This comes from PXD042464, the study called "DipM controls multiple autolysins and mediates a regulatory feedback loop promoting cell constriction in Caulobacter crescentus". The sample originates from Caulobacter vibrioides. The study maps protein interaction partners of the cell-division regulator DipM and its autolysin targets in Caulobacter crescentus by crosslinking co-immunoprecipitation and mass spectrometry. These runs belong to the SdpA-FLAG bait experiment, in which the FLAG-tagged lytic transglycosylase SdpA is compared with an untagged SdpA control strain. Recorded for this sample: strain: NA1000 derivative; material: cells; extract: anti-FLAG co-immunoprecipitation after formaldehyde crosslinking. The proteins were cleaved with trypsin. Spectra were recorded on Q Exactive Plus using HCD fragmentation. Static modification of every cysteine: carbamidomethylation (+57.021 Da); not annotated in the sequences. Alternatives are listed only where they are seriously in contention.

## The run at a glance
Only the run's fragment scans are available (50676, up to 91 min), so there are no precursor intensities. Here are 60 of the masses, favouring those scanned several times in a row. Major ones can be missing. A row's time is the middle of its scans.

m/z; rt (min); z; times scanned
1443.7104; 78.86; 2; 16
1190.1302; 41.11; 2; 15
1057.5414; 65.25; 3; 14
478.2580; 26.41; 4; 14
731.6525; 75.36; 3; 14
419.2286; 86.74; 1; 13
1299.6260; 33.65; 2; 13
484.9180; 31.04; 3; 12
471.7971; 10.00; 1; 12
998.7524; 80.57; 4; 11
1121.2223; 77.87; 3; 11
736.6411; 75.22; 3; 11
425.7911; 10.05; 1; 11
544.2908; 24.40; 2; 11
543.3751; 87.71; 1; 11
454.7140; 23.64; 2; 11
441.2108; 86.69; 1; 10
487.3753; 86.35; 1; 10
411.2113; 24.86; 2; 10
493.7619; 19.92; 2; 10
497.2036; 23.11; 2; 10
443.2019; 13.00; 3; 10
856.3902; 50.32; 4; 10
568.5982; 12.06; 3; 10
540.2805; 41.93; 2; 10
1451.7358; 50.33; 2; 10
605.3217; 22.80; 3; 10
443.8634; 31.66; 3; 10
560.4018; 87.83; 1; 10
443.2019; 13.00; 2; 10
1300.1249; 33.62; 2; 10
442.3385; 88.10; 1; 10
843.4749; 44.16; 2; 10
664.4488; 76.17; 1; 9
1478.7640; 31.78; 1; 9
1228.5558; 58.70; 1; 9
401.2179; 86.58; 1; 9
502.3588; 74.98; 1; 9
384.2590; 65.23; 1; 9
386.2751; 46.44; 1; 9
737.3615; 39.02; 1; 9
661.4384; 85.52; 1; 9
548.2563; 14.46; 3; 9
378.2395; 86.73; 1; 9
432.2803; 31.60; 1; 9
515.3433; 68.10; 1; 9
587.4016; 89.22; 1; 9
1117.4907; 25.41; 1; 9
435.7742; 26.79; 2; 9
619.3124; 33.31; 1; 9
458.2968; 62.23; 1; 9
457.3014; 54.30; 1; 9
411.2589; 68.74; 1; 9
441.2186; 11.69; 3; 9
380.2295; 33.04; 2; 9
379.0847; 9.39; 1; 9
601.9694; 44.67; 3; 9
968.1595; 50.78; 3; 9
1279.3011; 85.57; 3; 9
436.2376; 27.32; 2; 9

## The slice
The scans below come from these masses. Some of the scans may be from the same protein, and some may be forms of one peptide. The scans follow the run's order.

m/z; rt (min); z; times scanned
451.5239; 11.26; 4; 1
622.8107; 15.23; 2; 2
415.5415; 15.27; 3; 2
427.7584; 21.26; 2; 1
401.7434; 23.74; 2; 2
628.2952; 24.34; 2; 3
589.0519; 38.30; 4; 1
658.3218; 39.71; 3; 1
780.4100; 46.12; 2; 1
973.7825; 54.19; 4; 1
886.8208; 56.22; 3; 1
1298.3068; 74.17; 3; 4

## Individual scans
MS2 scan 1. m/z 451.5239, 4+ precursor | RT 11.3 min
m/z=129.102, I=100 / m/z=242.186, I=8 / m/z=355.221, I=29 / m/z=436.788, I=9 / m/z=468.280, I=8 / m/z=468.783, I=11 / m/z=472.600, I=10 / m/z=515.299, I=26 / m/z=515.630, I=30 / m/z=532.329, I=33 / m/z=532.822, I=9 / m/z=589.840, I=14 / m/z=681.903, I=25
Annotation:
129.102  y(1)-H2O
242.186  b(2)
355.221  y(10)+++
532.329  y(10)++
589.840  y(11)++
681.903  y(13)++
Putative peptide: LKQAALDARPKPPRGGK [strong, 90%]
Source protein: Uncharacterized protein (CCNA_00427, A0A0H3C5D8)

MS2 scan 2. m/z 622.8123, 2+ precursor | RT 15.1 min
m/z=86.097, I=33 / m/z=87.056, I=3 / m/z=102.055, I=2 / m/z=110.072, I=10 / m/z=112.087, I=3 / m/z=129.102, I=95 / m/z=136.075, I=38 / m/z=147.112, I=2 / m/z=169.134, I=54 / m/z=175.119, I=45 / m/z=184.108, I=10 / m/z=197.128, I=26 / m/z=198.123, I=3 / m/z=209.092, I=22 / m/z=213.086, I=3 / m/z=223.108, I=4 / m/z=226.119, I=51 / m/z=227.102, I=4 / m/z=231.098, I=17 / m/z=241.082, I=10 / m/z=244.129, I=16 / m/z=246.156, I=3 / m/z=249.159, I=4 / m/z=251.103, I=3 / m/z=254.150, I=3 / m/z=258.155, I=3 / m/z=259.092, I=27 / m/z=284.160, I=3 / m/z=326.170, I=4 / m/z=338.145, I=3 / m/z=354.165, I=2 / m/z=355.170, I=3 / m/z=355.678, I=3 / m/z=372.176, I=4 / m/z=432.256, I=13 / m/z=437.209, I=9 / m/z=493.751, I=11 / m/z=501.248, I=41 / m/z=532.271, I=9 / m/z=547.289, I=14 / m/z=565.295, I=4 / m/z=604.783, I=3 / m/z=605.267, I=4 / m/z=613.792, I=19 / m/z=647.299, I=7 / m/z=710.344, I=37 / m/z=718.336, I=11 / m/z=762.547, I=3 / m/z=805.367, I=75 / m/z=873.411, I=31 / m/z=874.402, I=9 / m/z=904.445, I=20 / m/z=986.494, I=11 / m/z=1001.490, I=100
Annotation:
86.097  imm L/I
102.055  imm E
112.087  imm R-NH3
169.134  int(PV-CO)
175.119  y(1)
197.128  int(PV)
226.119  b(2)-H2O
227.102  b(2)-NH3
244.129  b(2)
284.160  int(PVS)
501.248  y(9)++
532.271  y(4)
565.295  y(10)++
647.299  y(5)
718.336  y(6)
805.367  y(7)
1001.490  y(9)
Putative peptide: DKPVSADELDR [very strong, 99%]
Source protein: Peptidase, M16 family (CCNA_02721, A0A0H3CCX1)
Likely interfering peptide: EELYYDKER (2+, m/z 622.79): b(2) 259.092, b(3) 372.176, y(3) 432.256, y(5) 710.344, y(6) 873.411, y(7) 986.494

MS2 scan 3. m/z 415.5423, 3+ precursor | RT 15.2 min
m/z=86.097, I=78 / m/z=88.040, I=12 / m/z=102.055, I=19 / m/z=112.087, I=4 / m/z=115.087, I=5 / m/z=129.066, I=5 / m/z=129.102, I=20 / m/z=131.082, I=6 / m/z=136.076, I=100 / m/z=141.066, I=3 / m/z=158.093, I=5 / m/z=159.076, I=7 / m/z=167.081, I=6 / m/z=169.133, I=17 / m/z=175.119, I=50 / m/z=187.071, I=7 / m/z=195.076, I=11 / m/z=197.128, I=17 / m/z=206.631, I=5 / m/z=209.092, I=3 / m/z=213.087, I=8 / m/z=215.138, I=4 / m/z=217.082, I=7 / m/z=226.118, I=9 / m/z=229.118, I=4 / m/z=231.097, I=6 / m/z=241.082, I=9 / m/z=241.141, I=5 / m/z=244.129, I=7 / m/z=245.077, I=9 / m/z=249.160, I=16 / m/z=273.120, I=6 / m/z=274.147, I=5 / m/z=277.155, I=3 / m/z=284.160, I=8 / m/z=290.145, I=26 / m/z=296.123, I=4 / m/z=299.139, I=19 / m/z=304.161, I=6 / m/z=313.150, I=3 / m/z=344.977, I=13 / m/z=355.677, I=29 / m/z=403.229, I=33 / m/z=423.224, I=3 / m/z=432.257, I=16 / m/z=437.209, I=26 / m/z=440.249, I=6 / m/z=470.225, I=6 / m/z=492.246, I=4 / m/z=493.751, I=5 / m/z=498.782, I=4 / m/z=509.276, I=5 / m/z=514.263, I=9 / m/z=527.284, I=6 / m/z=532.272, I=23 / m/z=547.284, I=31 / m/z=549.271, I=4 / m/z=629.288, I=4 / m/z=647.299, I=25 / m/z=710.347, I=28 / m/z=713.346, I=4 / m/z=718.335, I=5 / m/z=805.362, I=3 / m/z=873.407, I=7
Same neutral mass as scan 2, in a different charge state and at about the same time. Shared peaks include that scan's b(2), y(1), y(4), y(5), y(6) and y(7).
Annotation:
86.097  imm L/I
88.040  a(1)
102.055  imm E
112.087  imm R-NH3
158.093  y(1)-NH3
175.119  y(1)
226.118  b(2)-H2O
244.129  b(2)
273.120  y(2)-NH3
284.160  int(PVS)
290.145  y(2)
403.229  y(3)
423.224  b(4)-NH3
440.249  b(4)
470.225  int(PVSAD)
492.246  y(9)-H2O++
509.276  b(5)-H2O
514.263  y(4)-H2O
527.284  b(5)
532.272  y(4)
629.288  y(5)-H2O
647.299  y(5)
713.346  b(7)
718.335  y(6)
805.362  y(7)
Putative peptide: DKPVSADELDR [very strong, 98%]
Source protein: Peptidase, M16 family (CCNA_02721, A0A0H3CCX1)
Likely interfering peptide: EELYYDKER (3+, m/z 415.53): y(2) 304.161, y(3) 432.257, y(4) 547.284, y(5) 710.347, y(6) 873.407

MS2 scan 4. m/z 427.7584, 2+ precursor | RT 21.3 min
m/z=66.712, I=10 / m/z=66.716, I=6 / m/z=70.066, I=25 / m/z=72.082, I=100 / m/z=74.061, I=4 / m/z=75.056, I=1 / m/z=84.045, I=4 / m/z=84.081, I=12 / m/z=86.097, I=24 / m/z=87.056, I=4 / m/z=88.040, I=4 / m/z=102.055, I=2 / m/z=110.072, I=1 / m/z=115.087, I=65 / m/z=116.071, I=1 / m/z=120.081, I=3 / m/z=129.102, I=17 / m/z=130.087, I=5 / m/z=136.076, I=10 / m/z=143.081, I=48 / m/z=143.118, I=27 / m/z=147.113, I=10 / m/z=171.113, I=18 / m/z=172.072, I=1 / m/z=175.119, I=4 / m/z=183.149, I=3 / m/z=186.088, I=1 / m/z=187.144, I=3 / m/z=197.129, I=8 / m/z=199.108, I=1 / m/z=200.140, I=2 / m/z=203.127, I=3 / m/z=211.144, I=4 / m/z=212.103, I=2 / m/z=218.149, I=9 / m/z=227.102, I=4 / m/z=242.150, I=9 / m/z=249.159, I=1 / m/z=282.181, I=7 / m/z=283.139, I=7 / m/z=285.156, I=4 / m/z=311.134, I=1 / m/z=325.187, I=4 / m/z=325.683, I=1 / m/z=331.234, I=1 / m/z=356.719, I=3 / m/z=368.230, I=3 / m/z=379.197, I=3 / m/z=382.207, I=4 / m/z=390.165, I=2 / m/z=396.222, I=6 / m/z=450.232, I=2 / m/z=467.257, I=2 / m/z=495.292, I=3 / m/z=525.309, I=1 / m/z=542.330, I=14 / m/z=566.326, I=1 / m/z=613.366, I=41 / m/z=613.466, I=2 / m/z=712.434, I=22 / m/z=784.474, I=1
Annotation:
70.066  imm P
72.082  imm V
84.081  imm K-NH3
86.097  imm L/I
87.056  imm N
115.087  a(2)
129.102  y(1)-H2O
130.087  y(1)-NH3
143.081  b(2)
143.118  int(AV-CO)
147.113  y(1)
171.113  int(AV)
183.149  int(PL-CO)
186.088  int(AN)
200.140  y(2)-H2O
211.144  int(PL)
212.103  int(NP)
218.149  y(2)
242.150  b(3)
282.181  int(PLA)
283.139  int(ANP)
285.156  int(VAN)
325.187  int(NPL)
331.234  y(3)
356.719  y(7)++
382.207  int(VANP)
396.222  int(ANPL)
542.330  y(5)
613.366  y(6)
712.434  y(7)
Putative peptide: AAVANPLAK [very strong, 99%]
Source protein: Peptidase, M16 family (CCNA_02721, A0A0H3CCX1)

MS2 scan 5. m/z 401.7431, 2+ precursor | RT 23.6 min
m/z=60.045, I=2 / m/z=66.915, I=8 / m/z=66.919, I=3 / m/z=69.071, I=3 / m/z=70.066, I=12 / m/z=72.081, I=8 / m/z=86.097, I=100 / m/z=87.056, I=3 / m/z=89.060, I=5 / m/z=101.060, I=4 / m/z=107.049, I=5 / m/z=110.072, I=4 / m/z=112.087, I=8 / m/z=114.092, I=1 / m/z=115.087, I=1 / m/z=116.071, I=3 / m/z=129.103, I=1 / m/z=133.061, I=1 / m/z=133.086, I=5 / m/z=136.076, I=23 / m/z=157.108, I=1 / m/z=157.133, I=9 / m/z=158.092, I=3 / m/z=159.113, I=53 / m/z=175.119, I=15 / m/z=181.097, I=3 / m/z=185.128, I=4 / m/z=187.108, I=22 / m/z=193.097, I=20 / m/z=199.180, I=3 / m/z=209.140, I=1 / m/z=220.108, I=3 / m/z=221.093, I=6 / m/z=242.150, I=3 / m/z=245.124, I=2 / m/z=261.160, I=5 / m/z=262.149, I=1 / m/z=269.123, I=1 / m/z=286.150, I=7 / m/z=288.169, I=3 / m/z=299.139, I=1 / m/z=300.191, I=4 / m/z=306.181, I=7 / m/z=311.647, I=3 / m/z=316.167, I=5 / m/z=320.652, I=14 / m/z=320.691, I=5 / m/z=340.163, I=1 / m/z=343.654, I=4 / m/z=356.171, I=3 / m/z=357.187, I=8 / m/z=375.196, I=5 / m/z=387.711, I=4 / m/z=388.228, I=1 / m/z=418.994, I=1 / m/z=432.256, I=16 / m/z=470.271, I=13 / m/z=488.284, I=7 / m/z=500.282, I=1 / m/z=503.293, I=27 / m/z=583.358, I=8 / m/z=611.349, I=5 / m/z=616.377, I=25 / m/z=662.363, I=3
Annotation:
60.045  a(1)
72.081  imm V
86.097  imm L/I
112.087  imm R-NH3
157.108  y(1)-H2O
157.133  int(IA-CO)
158.092  y(1)-NH3
159.113  a(2)
175.119  y(1)
185.128  int(IA)
187.108  b(2)
242.150  int(IAG)
245.124  y(2)-NH3
262.149  y(2)
300.191  b(3)
432.256  y(4)
503.293  y(5)
616.377  y(6)
Putative peptide: SVIAGLSR [very strong, 99%]
Source protein: Peptidase, M16 family (CCNA_02721, A0A0H3CCX1)

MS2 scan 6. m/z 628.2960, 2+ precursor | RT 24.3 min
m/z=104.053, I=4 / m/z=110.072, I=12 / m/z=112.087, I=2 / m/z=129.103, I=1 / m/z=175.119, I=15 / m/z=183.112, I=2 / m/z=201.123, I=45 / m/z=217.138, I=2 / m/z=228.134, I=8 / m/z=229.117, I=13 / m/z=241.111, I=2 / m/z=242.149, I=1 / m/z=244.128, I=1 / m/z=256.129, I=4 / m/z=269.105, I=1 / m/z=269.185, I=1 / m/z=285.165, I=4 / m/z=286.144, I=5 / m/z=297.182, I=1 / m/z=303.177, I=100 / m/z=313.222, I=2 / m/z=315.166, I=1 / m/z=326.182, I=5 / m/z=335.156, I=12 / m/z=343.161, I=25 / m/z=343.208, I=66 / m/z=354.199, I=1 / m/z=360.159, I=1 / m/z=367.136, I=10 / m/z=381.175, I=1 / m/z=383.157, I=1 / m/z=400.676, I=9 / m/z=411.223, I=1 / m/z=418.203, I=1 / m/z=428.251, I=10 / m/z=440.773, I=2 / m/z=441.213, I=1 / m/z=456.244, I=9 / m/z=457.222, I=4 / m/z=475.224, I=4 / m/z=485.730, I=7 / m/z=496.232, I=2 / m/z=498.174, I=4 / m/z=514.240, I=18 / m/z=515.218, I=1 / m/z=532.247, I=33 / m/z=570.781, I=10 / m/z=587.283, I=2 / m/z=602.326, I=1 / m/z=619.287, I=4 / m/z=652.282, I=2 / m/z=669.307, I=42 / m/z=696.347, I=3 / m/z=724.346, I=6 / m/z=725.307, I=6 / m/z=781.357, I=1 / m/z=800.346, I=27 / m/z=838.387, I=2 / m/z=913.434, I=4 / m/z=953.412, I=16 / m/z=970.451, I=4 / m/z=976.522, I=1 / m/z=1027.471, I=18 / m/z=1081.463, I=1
Annotation:
104.053  imm M
110.072  imm H
112.087  imm R-NH3
175.119  y(1)
201.123  a(2)
228.134  int(LGG)
229.117  b(2)
241.111  int(MH-CO)
269.105  int(MH)
285.165  y(2)-H2O
303.177  y(2)
315.166  a(4)
335.156  y(6)++
343.161  b(4)
367.136  int(HGGD)
400.676  y(7)++
418.203  y(3)
428.251  a(5)
456.244  b(5)
457.222  y(8)++
475.224  y(4)
485.730  y(9)++
514.240  y(10)++
515.218  y(5)-NH3
532.247  y(5)
570.781  y(11)++
587.283  b(6)
619.287  p-H2O++
652.282  y(6)-NH3
669.307  y(6)
696.347  a(7)
724.346  b(7)
781.357  b(8)
800.346  y(7)
838.387  b(9)
913.434  y(8)
953.412  b(10)
970.451  y(9)
1027.471  y(10)
1081.463  b(11)
Putative peptide: DLGGLMHGGDQR [very strong, 99%]
Source protein: Peptidase, M16 family (CCNA_02721, A0A0H3CCX1)

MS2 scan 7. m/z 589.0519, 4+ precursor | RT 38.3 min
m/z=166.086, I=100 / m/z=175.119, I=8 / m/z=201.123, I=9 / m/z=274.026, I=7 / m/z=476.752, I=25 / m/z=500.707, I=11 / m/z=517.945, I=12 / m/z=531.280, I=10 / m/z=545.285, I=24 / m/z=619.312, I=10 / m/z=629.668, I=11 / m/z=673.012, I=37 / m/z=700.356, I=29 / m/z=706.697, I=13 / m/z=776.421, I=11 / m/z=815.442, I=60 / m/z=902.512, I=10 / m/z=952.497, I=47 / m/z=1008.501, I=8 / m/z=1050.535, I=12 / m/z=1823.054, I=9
Annotation: no assignments
Putative peptide: no reliable match

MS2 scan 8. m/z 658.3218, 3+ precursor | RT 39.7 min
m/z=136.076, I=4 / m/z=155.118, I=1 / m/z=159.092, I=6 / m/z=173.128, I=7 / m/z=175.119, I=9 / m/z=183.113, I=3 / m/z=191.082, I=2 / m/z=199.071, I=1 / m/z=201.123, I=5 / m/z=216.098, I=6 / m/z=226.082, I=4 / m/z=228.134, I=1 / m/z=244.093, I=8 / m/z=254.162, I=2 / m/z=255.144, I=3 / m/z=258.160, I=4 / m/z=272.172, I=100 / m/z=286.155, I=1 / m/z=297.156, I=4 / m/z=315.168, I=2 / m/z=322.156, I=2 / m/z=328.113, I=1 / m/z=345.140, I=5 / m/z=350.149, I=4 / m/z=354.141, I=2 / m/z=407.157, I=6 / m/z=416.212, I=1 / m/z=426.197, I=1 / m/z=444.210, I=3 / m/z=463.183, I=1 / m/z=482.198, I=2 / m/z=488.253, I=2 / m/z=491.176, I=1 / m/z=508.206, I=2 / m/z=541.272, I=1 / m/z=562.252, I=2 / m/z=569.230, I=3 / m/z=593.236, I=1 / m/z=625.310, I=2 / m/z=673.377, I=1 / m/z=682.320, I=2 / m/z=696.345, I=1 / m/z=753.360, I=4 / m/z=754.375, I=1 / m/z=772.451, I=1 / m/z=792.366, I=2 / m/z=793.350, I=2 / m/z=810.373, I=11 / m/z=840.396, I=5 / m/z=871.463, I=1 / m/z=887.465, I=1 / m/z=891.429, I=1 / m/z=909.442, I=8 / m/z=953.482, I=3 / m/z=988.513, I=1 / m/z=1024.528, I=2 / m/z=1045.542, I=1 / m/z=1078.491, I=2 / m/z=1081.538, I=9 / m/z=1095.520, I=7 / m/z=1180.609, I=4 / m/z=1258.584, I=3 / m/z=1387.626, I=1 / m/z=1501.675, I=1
Annotation:
136.076  imm Y
159.092  imm W
173.128  a(2)
175.119  y(1)
183.113  b(2)-H2O
201.123  b(2)
216.098  int(TN)
226.082  int(NE-H2O)
228.134  int(VGA)
244.093  int(NE)
254.162  y(2)-H2O
255.144  y(2)-NH3
258.160  int(WV-CO)
272.172  y(2)
286.155  int(WV)
297.156  b(3)-H2O
315.168  b(3)
322.156  int(YW-CO)
345.140  int(TNE)
350.149  int(YW)
354.141  int(HTD)
407.157  int(NEY)
416.212  a(4)
426.197  b(4)-H2O
444.210  b(4)
488.253  y(4)
508.206  int(TNEY)
541.272  y(11)++
593.236  int(NEYW)
625.310  y(5)
696.345  y(6)
753.360  y(7)
793.350  b(6)
840.396  y(8)
953.482  y(9)
1024.528  y(10)
1081.538  y(11)
1180.609  y(12)
Putative peptide: VTNEYWVGALSGAHTDPR [very strong, 99%]
Source protein: Peptidase, M16 family (CCNA_02721, A0A0H3CCX1)

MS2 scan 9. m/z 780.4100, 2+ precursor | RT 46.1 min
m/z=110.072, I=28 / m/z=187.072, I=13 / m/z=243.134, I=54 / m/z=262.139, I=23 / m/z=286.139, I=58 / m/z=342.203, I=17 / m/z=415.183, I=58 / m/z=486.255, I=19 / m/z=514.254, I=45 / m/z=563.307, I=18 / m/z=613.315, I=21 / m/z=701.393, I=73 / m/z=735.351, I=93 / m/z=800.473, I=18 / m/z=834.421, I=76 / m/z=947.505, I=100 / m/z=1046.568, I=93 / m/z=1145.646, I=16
Annotation:
243.134  int(LE)
262.139  y(2)
286.139  b(3)
342.203  int(LEV)
415.183  b(4)
486.255  a(5)
514.254  b(5)
563.307  y(5)
613.315  b(6)
735.351  y(7)
834.421  y(8)
947.505  y(9)
1046.568  y(10)
1145.646  y(11)
Putative peptide: GDLEVVIVGDTTVDK [very strong, 99%]
Source protein: Peptidase, M16 family (CCNA_02721, A0A0H3CCX1)

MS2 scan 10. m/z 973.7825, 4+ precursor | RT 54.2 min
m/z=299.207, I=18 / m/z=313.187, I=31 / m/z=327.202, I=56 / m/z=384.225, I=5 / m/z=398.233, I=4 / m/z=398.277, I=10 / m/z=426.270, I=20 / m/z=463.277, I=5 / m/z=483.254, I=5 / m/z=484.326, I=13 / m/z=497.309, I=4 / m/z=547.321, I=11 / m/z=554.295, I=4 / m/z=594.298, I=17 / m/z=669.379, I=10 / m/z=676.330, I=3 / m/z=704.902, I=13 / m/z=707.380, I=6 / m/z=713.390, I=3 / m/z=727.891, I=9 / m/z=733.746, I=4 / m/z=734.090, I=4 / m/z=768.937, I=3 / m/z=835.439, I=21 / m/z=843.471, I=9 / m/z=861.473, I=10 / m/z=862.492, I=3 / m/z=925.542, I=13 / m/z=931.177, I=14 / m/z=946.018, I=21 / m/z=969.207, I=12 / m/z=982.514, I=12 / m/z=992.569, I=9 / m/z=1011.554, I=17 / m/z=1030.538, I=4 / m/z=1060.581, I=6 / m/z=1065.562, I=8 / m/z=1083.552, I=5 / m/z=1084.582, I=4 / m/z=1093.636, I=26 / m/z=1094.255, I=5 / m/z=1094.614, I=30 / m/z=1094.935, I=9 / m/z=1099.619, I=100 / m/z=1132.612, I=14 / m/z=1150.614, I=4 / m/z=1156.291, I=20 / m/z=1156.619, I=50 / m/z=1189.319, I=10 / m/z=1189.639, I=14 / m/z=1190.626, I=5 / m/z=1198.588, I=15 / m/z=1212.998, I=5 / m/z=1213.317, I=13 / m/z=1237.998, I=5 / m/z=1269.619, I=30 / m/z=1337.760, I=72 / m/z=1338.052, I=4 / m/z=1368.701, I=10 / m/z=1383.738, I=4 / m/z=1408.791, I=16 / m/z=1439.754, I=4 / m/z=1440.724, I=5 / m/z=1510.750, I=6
Annotation:
299.207  a(4)
313.187  int(PSK)
327.202  b(4)
384.225  int(APSK)
398.277  a(5)
426.270  b(5)
463.277  y(8)++
483.254  int(PGAEK)
484.326  y(4)
497.309  b(6)
547.321  y(10)++
554.295  int(PGAEKA)
594.298  int(PARPGD)
669.379  y(12)++
704.902  y(13)++
713.390  b(8)
768.937  y(14)++
925.542  y(8)
931.177  y(27)+++
946.018  y(18)++
992.569  y(29)+++
1011.554  y(30)+++
1060.581  y(31)+++
1093.636  y(10)
1094.255  y(32)+++
1099.619  y(21)++
1132.612  y(33)+++
1156.291  y(34)+++
1156.619  y(34)+++ isotope
1189.319  y(35)+++
1212.998  y(36)+++
1337.760  y(12)
1408.791  y(13)
1439.754  b(30)-H2O++
Putative peptide: AIAAVADTFGALPARPGDPPLPGAEKAPFPAPSKEPVIR [strong, 90%]
Source protein: Peptidase, M16 family (CCNA_02721, A0A0H3CCX1)

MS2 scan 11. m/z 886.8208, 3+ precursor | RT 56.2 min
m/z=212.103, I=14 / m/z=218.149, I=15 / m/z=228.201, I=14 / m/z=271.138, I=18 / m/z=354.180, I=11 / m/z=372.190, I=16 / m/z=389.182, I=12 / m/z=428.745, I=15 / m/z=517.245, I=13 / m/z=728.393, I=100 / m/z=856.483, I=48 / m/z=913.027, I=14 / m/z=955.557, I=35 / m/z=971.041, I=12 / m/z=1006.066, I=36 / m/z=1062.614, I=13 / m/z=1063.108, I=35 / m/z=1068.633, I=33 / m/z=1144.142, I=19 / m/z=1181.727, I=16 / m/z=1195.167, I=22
Annotation:
218.149  y(2)
271.138  b(3)
354.180  b(4)-H2O
372.190  b(4)
428.745  y(9)++
517.245  b(5)-H2O
728.393  y(8)
856.483  y(9)
913.027  y(17)++
955.557  y(10)
1006.066  y(19)++
1062.614  y(20)++
1068.633  y(11)
1144.142  y(21)++
1181.727  y(12)
Putative peptide: AAQTYLADEKSWLLLVKPEAAAAAK [strong, 90%]
Source protein: Peptidase, M16 family (CCNA_02721, A0A0H3CCX1)

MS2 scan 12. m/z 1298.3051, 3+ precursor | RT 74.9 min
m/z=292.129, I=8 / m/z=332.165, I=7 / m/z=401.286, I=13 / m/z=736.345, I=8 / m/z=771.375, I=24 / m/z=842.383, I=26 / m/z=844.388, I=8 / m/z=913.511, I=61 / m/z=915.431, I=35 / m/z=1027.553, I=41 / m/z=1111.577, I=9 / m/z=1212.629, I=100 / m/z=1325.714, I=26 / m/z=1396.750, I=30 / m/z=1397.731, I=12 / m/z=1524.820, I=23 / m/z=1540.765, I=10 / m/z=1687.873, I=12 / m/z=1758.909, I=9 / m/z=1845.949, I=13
Annotation: no assignments
Putative peptide: no peptide assigned

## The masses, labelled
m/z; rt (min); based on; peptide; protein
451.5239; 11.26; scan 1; LKQAALDARPKPPRGGK; Uncharacterized protein (A0A0H3C5D8)
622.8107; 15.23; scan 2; DKPVSADELDR; Peptidase, M16 family (A0A0H3CCX1)
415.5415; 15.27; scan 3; DKPVSADELDR; Peptidase, M16 family (A0A0H3CCX1)
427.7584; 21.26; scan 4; AAVANPLAK; Peptidase, M16 family (A0A0H3CCX1)
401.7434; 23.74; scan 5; SVIAGLSR; Peptidase, M16 family (A0A0H3CCX1)
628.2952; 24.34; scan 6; DLGGLMHGGDQR; Peptidase, M16 family (A0A0H3CCX1)
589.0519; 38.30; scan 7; unknown; -
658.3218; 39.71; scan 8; VTNEYWVGALSGAHTDPR; Peptidase, M16 family (A0A0H3CCX1)
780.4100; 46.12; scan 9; GDLEVVIVGDTTVDK; Peptidase, M16 family (A0A0H3CCX1)
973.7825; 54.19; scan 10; AIAAVADTFGALPARPGDPPLPGAEKAPFPAPSKEPVIR; Peptidase, M16 family (A0A0H3CCX1)
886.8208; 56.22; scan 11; AAQTYLADEKSWLLLVKPEAAAAAK; Peptidase, M16 family (A0A0H3CCX1)
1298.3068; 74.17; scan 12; unknown; -

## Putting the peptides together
- Scans 2, 3, 4, 5, 6, 8, 9, 10 and 11: 8 peptides of Peptidase, M16 family (CCNA_02721, A0A0H3CCX1). These scans cover residues 698-709, 728-790, 888-898, 912-929, 936-943 and 952-976 of its 976 residues.